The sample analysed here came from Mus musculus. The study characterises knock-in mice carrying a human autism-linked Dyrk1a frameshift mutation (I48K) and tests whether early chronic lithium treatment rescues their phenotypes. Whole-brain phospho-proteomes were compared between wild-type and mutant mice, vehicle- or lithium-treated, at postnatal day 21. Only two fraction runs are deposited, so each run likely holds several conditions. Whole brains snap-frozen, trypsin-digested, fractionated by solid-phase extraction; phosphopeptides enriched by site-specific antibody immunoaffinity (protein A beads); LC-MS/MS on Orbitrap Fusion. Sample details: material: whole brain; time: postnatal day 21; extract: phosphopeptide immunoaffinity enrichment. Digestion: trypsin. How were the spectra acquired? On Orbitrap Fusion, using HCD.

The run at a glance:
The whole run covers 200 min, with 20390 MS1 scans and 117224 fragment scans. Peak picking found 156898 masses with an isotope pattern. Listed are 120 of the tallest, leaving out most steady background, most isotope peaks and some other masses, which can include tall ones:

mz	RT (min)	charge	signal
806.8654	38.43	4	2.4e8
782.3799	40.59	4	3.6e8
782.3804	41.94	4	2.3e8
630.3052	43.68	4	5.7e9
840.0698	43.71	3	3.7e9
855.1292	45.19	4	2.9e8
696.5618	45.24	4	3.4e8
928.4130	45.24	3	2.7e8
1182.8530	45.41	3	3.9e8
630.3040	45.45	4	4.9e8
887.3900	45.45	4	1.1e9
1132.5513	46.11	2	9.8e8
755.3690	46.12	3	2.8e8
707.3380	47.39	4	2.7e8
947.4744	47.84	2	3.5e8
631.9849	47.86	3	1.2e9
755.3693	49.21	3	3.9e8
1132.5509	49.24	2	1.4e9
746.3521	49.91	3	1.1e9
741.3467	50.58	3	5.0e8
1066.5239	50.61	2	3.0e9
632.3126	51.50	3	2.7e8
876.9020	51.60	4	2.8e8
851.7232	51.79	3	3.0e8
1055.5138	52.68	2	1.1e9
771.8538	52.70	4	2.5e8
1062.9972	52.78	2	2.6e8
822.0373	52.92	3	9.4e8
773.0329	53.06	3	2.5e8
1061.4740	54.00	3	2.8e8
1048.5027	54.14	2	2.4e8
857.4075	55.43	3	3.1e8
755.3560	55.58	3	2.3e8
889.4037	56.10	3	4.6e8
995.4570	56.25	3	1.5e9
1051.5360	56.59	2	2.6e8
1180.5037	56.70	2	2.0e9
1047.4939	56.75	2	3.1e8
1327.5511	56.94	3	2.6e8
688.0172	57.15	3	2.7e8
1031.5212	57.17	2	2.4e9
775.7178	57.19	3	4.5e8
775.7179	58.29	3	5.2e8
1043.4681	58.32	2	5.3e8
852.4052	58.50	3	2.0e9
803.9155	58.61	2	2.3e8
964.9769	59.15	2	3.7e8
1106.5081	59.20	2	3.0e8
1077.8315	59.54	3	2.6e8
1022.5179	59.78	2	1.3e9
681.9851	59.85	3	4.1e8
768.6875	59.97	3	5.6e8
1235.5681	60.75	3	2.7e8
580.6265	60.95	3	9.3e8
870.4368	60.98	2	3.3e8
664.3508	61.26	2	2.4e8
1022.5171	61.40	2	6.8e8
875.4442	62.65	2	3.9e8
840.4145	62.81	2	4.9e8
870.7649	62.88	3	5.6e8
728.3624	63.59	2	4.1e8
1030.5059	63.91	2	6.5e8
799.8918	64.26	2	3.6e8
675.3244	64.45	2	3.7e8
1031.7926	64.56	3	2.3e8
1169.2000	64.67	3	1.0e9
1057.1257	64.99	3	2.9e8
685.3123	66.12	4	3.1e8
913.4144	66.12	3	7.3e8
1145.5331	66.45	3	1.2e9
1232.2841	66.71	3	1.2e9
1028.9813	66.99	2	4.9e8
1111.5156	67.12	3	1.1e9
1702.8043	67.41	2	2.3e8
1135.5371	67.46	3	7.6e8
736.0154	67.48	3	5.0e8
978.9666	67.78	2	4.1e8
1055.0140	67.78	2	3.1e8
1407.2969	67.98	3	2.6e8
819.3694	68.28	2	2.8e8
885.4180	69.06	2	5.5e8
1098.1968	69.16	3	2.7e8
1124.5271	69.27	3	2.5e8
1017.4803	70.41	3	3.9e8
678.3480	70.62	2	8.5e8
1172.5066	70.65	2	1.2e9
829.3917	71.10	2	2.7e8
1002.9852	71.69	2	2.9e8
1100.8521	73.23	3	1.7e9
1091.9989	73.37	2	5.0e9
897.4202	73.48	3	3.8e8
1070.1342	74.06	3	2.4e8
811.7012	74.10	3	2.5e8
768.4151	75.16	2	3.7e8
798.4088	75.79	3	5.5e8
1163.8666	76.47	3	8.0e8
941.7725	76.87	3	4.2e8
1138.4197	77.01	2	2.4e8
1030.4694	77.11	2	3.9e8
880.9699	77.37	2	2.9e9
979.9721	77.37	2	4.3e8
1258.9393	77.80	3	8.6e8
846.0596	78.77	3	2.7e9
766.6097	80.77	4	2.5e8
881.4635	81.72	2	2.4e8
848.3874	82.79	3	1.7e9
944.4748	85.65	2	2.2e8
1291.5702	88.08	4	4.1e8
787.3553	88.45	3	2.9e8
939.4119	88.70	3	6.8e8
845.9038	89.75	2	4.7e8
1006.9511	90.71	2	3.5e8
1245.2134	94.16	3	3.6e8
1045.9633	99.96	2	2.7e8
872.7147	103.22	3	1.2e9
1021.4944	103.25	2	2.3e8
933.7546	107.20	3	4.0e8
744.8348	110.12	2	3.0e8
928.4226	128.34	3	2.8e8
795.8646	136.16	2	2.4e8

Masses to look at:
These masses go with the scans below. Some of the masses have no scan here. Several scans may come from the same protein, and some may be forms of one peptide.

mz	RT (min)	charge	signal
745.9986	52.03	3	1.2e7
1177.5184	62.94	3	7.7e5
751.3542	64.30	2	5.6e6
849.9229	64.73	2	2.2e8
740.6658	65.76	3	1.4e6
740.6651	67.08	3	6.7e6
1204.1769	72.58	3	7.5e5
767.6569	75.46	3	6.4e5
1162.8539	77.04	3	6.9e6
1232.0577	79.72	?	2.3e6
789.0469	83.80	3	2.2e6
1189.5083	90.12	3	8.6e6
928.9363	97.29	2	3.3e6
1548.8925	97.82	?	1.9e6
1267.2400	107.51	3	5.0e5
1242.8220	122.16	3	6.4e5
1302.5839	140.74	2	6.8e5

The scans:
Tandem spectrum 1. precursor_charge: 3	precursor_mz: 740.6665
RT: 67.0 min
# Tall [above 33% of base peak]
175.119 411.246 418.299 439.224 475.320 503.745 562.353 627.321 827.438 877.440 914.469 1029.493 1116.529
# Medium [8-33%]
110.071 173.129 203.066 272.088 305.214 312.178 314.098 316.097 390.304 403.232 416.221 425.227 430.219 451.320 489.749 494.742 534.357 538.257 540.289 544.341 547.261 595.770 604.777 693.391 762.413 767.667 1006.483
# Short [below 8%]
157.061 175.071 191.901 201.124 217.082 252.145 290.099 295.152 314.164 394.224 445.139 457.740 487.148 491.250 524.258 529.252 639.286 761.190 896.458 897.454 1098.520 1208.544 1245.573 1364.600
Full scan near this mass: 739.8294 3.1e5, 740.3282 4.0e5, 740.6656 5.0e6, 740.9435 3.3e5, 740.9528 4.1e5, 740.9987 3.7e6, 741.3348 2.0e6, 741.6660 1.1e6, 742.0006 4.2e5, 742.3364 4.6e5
Interpreted peaks:
110.07 imm(H)
157.06 internal SS-H2O
173.13 internal SL-CO
175.07 internal SS
175.12 y1
201.12 internal SL
203.07 internal SD
217.08 internal ES
272.09 internal SDS-H2O
290.10 internal SDS
295.15 y2-NH3
305.21 whole tag
312.18 y2
314.16 y5^2
390.30 a1
394.22 y3-NH3
411.25 y3
418.30 b1
457.74 y8^2
475.32 b2
534.36 a3
540.29 y4
544.34 b3-H2O
562.35 b3
627.32 y5
693.39 b4
762.41 b5-H3PO4
827.44 y7
877.44 b6-H3PO4
896.46 y8-H2O
897.45 y8-H2O 13C
914.47 y8
1006.48 b7-H3PO4
1029.49 y9
1098.52 y10-H2O
1116.53 y10
1208.54 b9-H3PO4
1245.57 y11
Interpretation: [TMTpro]-IGSMS[Phospho]DESDSSLSEVHR - 0.99

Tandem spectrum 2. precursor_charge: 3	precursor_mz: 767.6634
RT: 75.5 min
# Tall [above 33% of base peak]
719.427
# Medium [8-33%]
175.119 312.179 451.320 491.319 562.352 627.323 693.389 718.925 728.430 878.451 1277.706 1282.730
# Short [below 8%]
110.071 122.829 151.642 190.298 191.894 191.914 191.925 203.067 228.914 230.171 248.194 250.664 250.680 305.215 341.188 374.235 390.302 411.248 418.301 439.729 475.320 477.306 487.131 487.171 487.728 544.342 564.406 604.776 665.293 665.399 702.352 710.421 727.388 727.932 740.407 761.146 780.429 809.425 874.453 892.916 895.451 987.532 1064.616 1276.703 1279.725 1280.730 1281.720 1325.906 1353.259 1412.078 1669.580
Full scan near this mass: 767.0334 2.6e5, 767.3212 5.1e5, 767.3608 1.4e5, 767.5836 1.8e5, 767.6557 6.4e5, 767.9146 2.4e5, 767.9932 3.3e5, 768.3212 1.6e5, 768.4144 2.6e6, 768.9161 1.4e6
Interpreted peaks:
110.07 imm(H)
175.12 y1
305.22 whole tag
312.18 y2
390.30 a1
411.25 y3
418.30 b1
475.32 b2
544.34 b3-H2O
562.35 b3
627.32 y5
665.40 a4
693.39 b4
740.41 y6
780.43 b5
809.43 y7-H3PO4
895.45 b6
Interpretation: [TMTpro]-IGSMSDES[Phospho]DSS[Phospho]LSEVHR at M+1 - 0.65; [TMTpro]-IGSMSDESDS[Phospho]S[Phospho]LSEVHR at M+1 - 0.20; [TMTpro]-IGSMSDES[Phospho]DS[Phospho]SLSEVHR at M+1 - 0.10

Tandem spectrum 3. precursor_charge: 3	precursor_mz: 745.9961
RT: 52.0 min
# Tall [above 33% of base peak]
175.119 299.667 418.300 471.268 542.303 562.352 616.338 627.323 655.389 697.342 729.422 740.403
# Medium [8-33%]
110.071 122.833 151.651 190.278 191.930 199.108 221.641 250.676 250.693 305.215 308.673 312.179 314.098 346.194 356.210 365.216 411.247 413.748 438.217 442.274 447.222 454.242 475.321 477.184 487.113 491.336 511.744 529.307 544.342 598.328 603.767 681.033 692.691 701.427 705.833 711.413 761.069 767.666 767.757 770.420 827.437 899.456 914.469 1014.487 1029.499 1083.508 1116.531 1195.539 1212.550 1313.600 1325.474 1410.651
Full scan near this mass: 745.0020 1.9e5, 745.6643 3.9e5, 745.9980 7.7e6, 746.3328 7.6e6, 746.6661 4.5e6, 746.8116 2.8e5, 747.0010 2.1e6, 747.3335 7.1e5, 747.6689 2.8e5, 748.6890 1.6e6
Compared with scan 1, the neutral mass is about 15.99 Da heavier. The peaks in common include scan 1's y1, y2, y3, y5, y7, y8, y9 and y10.
Interpreted peaks:
110.07 imm(H)
175.12 y1
305.22 whole tag
312.18 y2
411.25 y3
418.30 b1
475.32 b2
544.34 b3-H2O
562.35 b3
627.32 y5
740.40 y6
827.44 y7
914.47 y8
1029.50 y9
1116.53 y10
Interpretation: [TMTpro]-IGSM[Oxidation]S[Phospho]DESDSSLSEVHR - 0.70; [TMTpro]-IGS[Phospho]M[Oxidation]SDESDSSLSEVHR - 0.25

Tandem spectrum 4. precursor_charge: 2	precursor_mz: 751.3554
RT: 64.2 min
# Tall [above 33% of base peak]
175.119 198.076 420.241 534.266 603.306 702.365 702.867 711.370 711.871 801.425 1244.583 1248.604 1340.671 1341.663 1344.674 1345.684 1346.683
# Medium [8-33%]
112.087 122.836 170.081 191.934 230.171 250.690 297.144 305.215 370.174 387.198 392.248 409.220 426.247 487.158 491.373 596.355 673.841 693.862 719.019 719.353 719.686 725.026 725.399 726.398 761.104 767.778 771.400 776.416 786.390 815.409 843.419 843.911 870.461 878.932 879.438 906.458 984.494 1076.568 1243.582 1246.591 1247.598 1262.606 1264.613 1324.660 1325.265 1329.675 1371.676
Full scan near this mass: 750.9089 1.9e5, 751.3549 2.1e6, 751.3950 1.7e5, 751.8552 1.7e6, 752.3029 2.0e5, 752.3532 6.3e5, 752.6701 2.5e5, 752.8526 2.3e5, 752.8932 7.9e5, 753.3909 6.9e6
Interpreted peaks:
112.09 imm(R-NH3)
175.12 y1
305.22 whole tag
370.17 y3-NH3
387.20 y3
392.25 a1
420.24 b1
534.27 y4
603.31 b3-H3PO4
702.37 p-H3PO4^2
702.87 p-H3PO4^2 13C
771.40 b5-H3PO4
801.43 y7
870.46 b6-H3PO4
984.49 y9-H3PO4
Interpretation: [TMTpro]-DNS[Phospho]PAVFPDR - 0.99

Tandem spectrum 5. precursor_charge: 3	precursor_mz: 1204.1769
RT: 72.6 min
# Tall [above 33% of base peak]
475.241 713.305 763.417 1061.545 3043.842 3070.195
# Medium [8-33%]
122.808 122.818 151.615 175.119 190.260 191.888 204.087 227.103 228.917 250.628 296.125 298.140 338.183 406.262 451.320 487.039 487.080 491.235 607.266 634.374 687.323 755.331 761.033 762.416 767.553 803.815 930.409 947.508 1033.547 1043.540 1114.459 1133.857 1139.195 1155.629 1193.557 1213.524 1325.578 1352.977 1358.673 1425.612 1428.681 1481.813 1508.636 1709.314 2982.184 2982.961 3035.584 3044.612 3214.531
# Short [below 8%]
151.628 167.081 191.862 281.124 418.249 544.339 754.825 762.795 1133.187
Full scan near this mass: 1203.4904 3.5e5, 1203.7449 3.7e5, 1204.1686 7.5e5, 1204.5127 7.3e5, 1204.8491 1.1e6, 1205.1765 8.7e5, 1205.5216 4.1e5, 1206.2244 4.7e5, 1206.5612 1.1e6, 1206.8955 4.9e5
Interpreted peaks:
175.12 y1
298.14 internal PEA
338.18 y2
406.26 b1
475.24 y3
607.27 y10-H3PO4^2
634.37 b3
687.32 y5
713.31 y12-H3PO4^2
763.42 b4
803.82 y13-H3PO4^2
930.41 y7
947.51 b6
1033.55 a7
1043.54 b7-H2O
1061.55 b7
1114.46 y9-H3PO4
1213.52 y10-H3PO4
1358.67 b10
1425.61 y12-H3PO4
1428.68 b11-NH3
Interpretation: [TMTpro]-TVEEPSNPEASSSTSVT[Phospho]PDVS[Phospho]DNEPDHYR - 0.90

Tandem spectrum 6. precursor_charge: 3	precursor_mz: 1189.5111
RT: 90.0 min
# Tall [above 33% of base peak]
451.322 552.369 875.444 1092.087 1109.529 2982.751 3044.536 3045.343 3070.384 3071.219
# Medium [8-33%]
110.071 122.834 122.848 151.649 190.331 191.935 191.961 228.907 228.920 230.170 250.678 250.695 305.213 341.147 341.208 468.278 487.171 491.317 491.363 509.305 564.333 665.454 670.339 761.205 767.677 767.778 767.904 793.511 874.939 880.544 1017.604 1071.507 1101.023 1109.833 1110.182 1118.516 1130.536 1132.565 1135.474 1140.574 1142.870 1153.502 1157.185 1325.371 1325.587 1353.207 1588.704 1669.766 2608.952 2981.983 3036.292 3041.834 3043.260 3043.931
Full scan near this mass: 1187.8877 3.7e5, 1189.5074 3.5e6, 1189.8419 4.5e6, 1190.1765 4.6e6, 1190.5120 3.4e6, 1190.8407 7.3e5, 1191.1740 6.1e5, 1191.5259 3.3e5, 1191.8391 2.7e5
Interpreted peaks:
110.07 imm(H)
305.21 whole tag
341.15 internal PEN
451.32 y1
468.28 b1
509.31 y6^2
552.37 y2
564.33 y7-H2O^2
665.45 y3
670.34 b3
793.51 y4
874.94 y12^2
880.54 y5
1017.60 y6
1101.02 y16-NH3^2
1109.53 y16^2
Interpretation: [TMTpro]-YSDT[Phospho]TDS[Phospho]DPENEPFDEDQHSQITK[TMTpro] - 0.35; [TMTpro]-YSDTT[Phospho]DS[Phospho]DPENEPFDEDQHSQITK[TMTpro] - 0.30; [TMTpro]-YSDT[Phospho]T[Phospho]DSDPENEPFDEDQHSQITK[TMTpro] - 0.20; something else - 0.15

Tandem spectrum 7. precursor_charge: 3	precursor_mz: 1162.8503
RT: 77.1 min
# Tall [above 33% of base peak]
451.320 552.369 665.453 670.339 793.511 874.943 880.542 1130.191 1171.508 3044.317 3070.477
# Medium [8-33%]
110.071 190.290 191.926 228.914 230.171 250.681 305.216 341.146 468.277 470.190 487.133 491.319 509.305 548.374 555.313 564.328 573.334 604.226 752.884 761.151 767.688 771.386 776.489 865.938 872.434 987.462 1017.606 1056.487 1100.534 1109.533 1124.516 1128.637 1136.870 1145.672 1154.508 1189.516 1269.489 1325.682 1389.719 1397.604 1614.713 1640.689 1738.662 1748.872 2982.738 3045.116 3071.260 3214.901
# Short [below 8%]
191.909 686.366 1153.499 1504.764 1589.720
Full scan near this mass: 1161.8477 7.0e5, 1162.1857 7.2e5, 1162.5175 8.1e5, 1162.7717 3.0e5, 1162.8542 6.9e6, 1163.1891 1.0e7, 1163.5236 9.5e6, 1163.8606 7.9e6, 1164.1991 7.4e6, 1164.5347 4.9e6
Interpreted peaks:
110.07 imm(H)
305.22 whole tag
341.15 internal PEN
451.32 y1
468.28 b1
470.19 internal PENE
509.31 y6^2
552.37 y2
555.31 b2
564.33 y7-H2O^2
573.33 y7^2
604.23 internal PFDED
665.45 y3
670.34 b3
686.37 y9-H2O^2
752.88 y10^2
771.39 b4
776.49 y4-NH3
793.51 y4
865.94 y12-H2O^2
872.43 b5
874.94 y12^2
880.54 y5
987.46 b6
1017.61 y6
1056.49 b7-H3PO4
1100.53 y16-H2O^2
1109.53 y16^2
1128.64 y7-NH3
1130.19 p-H3PO4^3
1145.67 y7
1171.51 b8-H3PO4
1269.49 b8
1389.72 y9
1397.60 b10-H3PO4
1504.76 y10
1640.69 b12-H3PO4
1738.66 b12
1748.87 y12
Interpretation: [TMTpro]-YSDTTDS[Phospho]DPENEPFDEDQHSQITK[TMTpro] - 0.99

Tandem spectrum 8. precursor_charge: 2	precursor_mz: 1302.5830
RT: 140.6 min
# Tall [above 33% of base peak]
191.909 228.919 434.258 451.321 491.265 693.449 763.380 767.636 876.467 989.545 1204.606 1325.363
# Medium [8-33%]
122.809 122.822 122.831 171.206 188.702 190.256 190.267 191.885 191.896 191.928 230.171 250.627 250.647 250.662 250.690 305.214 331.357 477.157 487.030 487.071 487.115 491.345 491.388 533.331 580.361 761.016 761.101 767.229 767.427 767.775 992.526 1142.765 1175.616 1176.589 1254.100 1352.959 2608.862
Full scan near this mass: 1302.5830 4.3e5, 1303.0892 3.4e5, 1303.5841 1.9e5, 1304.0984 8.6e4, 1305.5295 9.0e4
Interpreted peaks:
305.21 whole tag
434.26 b1
451.32 y1
533.33 b2
580.36 y2
693.45 y3
763.38 b4
876.47 b5
989.55 b6
992.53 y6-H3PO4
1175.62 b8
Interpretation: [TMTpro]-EVDDILGEGS[Phospho]DDS[Phospho]DIEK[TMTpro] - 0.99

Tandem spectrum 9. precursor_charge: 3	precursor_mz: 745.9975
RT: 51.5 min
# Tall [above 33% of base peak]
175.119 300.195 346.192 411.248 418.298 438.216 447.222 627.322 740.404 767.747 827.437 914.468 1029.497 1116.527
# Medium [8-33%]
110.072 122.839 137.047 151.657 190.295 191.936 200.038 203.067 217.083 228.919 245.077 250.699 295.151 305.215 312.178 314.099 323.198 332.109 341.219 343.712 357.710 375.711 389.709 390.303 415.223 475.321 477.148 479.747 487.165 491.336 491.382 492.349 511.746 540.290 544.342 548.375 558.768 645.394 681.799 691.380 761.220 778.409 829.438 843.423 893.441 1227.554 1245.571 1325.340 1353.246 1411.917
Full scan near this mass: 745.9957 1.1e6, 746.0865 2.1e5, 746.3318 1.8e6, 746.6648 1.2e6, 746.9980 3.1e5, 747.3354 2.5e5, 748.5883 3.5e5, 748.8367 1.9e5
Compared with scan 1, this peptide measures about 15.99 Da heavier. Shared peaks include that scan's y3, y4, y5, y7, y8, y9, y10 and y11.
Interpreted peaks:
110.07 imm(H)
175.12 y1
203.07 internal SD
217.08 internal ES
245.08 internal DE
295.15 y2-NH3
305.22 whole tag
312.18 y2
314.10 internal SDE-H2O
332.11 internal SDE
390.30 a1
411.25 y3
418.30 b1
475.32 b2
540.29 y4
544.34 b3-H3PO4
558.77 y10^2
627.32 y5
691.38 b4-H3PO4
740.40 y6
778.41 b5-H3PO4
827.44 y7
893.44 b6-H3PO4
914.47 y8
1029.50 y9
1116.53 y10
1227.55 y11-H2O
1245.57 y11
Interpretation: [TMTpro]-IGS[Phospho]M[Oxidation]SDESDSSLSEVHR - 0.80; [TMTpro]-IGSM[Oxidation]S[Phospho]DESDSSLSEVHR - 0.20

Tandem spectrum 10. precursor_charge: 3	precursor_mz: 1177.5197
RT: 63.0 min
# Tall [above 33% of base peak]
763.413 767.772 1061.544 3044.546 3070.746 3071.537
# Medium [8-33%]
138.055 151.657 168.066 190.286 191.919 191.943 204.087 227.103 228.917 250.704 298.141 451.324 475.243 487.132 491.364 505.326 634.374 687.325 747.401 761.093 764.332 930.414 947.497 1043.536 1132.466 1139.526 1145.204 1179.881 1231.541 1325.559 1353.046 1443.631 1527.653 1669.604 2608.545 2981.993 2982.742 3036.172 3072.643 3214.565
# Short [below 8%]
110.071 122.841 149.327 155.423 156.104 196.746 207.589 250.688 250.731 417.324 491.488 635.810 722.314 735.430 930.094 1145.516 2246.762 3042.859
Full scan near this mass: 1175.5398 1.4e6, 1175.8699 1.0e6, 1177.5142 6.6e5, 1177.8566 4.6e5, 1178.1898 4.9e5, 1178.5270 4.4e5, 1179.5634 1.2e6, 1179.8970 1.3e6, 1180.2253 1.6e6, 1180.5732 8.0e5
Interpreted peaks:
110.07 imm(H)
298.14 internal PEA
475.24 y3
505.33 b2
634.37 b3
687.33 y5
722.31 y12^2
763.41 b4
764.33 y13-NH3^2
930.41 y7
947.50 b6
1043.54 b7-H2O
1061.54 b7
1132.47 y9
1231.54 y10
1443.63 y12
1527.65 y13-NH3
Interpretation: [TMTpro]-TVEEPSNPEAS[Phospho]SSTSVTPDVSDNEPDHYR - 0.20; [TMTpro]-TVEEPSNPEASS[Phospho]STSVTPDVSDNEPDHYR - 0.15; [TMTpro]-TVEEPSNPEASSSTSVT[Phospho]PDVSDNEPDHYR - 0.15; [TMTpro]-TVEEPSNPEASSS[Phospho]TSVTPDVSDNEPDHYR - 0.15; something else - 0.35

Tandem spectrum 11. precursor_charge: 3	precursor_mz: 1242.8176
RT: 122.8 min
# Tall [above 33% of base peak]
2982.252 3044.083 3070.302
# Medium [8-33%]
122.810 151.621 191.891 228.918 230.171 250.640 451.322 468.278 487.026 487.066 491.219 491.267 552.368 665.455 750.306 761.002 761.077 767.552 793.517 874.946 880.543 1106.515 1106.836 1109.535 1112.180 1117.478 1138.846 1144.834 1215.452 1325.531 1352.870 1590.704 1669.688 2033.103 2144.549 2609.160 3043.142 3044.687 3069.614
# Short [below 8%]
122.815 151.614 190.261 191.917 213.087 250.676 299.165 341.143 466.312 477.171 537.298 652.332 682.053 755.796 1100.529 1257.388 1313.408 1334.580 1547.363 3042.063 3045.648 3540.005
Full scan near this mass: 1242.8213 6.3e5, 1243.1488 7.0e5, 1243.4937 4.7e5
Compared with scan 7, this peptide measures about 239.90 Da heavier. Shared peaks include that scan's b1, y1, y2, y3, y4, y5, y12^2 and y16^2.
Interpreted peaks:
451.32 y1
468.28 b1
537.30 b2-H3PO4
552.37 y2
652.33 b3-H3PO4
665.46 y3
750.31 b3
793.52 y4
874.95 y12^2
880.54 y5
1100.53 y16-H2O^2
1109.54 y16^2
Interpretation: [TMTpro]-YS[Phospho]DT[Phospho]T[Phospho]DS[Phospho]DPENEPFDEDQHSQITK[TMTpro] - 0.90

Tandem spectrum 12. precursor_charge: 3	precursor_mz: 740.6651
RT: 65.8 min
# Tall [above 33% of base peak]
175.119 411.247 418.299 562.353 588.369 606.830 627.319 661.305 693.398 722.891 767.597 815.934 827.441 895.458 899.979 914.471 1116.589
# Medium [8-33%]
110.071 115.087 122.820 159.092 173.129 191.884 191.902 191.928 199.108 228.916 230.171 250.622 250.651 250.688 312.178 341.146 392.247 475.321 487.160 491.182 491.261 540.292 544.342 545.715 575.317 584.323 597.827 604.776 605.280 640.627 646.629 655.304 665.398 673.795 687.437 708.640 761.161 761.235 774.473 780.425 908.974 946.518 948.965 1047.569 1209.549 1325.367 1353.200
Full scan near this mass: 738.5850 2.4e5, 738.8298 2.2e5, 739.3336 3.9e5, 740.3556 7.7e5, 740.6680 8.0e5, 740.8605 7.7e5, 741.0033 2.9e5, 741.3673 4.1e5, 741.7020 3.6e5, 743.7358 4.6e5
The same precursor as scan 1. A modification may sit on another residue here, which would move the fragments between the two sites. The peaks in common include that scan's b4, y1, y2, y3, y4, y5, y7 and y8.
Interpreted peaks:
110.07 imm(H)
175.12 y1
312.18 y2
411.25 y3
418.30 b1
475.32 b2
540.29 y4
544.34 b3-H2O
562.35 b3
627.32 y5
665.40 a4
693.40 b4
780.43 b5
827.44 y7
895.46 b6
914.47 y8
Interpretation: [TMTpro]-IGSMSDES[Phospho]DSSLSEVHR - 0.98

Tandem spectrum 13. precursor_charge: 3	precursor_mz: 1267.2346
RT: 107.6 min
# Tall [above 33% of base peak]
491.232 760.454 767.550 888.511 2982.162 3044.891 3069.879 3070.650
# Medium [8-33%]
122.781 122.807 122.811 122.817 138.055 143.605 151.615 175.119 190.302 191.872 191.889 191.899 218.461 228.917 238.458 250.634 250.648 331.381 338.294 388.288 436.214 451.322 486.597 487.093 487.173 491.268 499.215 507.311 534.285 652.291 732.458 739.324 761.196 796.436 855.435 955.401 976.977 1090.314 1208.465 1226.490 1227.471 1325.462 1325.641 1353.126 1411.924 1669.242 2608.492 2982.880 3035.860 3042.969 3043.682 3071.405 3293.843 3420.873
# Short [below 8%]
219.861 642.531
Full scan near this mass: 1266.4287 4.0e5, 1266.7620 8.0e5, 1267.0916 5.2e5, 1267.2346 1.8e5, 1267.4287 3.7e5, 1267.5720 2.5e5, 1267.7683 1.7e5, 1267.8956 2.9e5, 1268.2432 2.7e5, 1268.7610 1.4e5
Interpreted peaks:
175.12 y1
436.21 y4
507.31 b2
652.29 y6
732.46 a5
739.32 y7
760.45 b5
888.51 b6
955.40 y9
1226.49 y12-H2O
1227.47 y12-NH3
Interpretation: [TMTpro]-TTPGVQPT[Phospho]QGDAATQDLDFDLSSDSESSESSSR - 0.35; [TMTpro]-TTPGVQPTQGDAATQDLDFDLS[Phospho]SDSESSESSSR - 0.25; [TMTpro]-TTPGVQPTQGDAATQDLDFDLSS[Phospho]DSESSESSSR - 0.20; [TMTpro]-TTPGVQPTQGDAAT[Phospho]QDLDFDLSSDSESSESSSR - 0.10

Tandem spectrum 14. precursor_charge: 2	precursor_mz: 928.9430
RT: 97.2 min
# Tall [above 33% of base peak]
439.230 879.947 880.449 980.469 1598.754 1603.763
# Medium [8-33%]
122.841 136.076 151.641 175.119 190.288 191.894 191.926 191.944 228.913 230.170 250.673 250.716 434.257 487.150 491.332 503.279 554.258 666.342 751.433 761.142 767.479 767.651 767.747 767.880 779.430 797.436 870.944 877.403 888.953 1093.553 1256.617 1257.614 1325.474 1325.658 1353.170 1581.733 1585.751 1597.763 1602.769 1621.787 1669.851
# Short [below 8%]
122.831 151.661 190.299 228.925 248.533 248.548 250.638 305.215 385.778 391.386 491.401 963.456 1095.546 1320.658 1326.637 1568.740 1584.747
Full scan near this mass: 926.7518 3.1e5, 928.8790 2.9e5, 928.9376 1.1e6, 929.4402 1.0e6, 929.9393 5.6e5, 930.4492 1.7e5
Interpreted peaks:
136.08 imm(Y)
175.12 y1
305.22 whole tag
434.26 b1
439.23 y3
503.28 b2-H3PO4
554.26 y4
666.34 b3-H3PO4
779.43 b4-H3PO4
877.40 b4
879.95 p-H3PO4^2
880.45 p-H3PO4^2 13C
980.47 y8
1093.55 y9
1256.62 y10
1257.61 y10 13C
1320.66 b9-H3PO4
Interpretation: [TMTpro]-ES[Phospho]YIPTVEDTYR - 0.99

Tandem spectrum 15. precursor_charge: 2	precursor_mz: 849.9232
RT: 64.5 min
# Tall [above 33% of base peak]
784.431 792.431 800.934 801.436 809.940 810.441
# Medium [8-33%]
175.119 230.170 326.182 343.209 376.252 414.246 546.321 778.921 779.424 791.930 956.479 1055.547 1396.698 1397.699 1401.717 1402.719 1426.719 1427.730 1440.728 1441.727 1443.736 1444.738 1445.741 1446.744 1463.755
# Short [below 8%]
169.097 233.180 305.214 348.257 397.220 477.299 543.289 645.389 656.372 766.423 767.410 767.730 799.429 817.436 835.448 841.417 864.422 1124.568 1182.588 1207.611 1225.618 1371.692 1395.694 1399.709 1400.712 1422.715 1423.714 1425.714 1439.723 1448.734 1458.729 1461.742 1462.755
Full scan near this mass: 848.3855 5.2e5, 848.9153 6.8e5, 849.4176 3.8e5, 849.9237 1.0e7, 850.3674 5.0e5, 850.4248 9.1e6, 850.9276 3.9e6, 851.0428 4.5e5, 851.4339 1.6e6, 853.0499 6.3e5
Interpreted peaks:
175.12 y1
305.21 whole tag
326.18 y3-NH3
343.21 y3
348.26 a1
376.25 b1
397.22 y4-NH3
414.25 y4
477.30 b2
543.29 y5
546.32 b3-H3PO4
645.39 b4-H3PO4
656.37 y6
766.42 y7-H2O
767.41 y7-NH3
784.43 y7
800.93 p-H3PO4^2
801.44 p-H3PO4^2 13C
817.44 b6-H3PO4
841.42 p-NH3^2
956.48 y9
1055.55 y10
1124.57 y11-H3PO4
1225.62 y12-H3PO4
Interpretation: [TMTpro]-ATS[Phospho]VGDQLEAPAR - 0.99

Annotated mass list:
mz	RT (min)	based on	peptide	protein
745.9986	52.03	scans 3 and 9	[TMTpro]-IGS[Phospho]M[Oxidation]SDESDSSLSEVHR (site uncertain)	a variant or close relative of Kif21a
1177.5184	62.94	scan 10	[TMTpro]-TVEEPSNPEAS[Phospho]SSTSVTPDVSDNEPDHYR (only a guess)	Pten, if the peptide is right
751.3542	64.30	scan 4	[TMTpro]-DNS[Phospho]PAVFPDR	Ctdp1
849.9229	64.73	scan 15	[TMTpro]-ATS[Phospho]VGDQLEAPAR	Pten
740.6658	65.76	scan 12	[TMTpro]-IGSMSDES[Phospho]DSSLSEVHR	a variant or close relative of Kif21a
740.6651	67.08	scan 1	[TMTpro]-IGSMS[Phospho]DESDSSLSEVHR	a variant or close relative of Kif21a
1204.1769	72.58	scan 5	[TMTpro]-TVEEPSNPEASSSTSVT[Phospho]PDVS[Phospho]DNEPDHYR	Pten
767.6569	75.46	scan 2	[TMTpro]-IGSMSDES[Phospho]DSS[Phospho]LSEVHR at M+1 (site uncertain)	a variant or close relative of Kif21a
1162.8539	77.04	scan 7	[TMTpro]-YSDTTDS[Phospho]DPENEPFDEDQHSQITK[TMTpro]	Pten
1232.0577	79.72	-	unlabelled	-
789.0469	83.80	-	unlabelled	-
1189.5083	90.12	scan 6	[TMTpro]-YSDT[Phospho]TDS[Phospho]DPENEPFDEDQHSQITK[TMTpro] (site uncertain)	Pten
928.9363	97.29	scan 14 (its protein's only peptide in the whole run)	[TMTpro]-ES[Phospho]YIPTVEDTYR	Diras2 (rests on one peptide)
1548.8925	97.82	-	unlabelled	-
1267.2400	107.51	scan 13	[TMTpro]-TTPGVQPT[Phospho]QGDAATQDLDFDLSSDSESSESSSR (site uncertain)	Ctdp1
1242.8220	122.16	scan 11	[TMTpro]-YS[Phospho]DT[Phospho]T[Phospho]DS[Phospho]DPENEPFDEDQHSQITK[TMTpro]	Pten
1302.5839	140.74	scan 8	[TMTpro]-EVDDILGEGS[Phospho]DDS[Phospho]DIEK[TMTpro]	Ctdp1

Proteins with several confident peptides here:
- Scans 4, 8 and 13: 3 peptides of RNA polymerase II subunit A C-terminal domain phosphatase (Ctdp1, Q7TSG2). These scans cover residues 437-469, 728-737 and 851-867 of its 960 residues.
- Scans 5, 6, 7, 11 and 15: 3 peptides of Phosphatidylinositol 3,4,5-trisphosphate 3-phosphatase and dual-specificity protein phosphatase PTEN (Pten, Q3UUN5). These scans cover residues 44-56 and 354-406 of its 407 residues. Scan 10 may belong here too.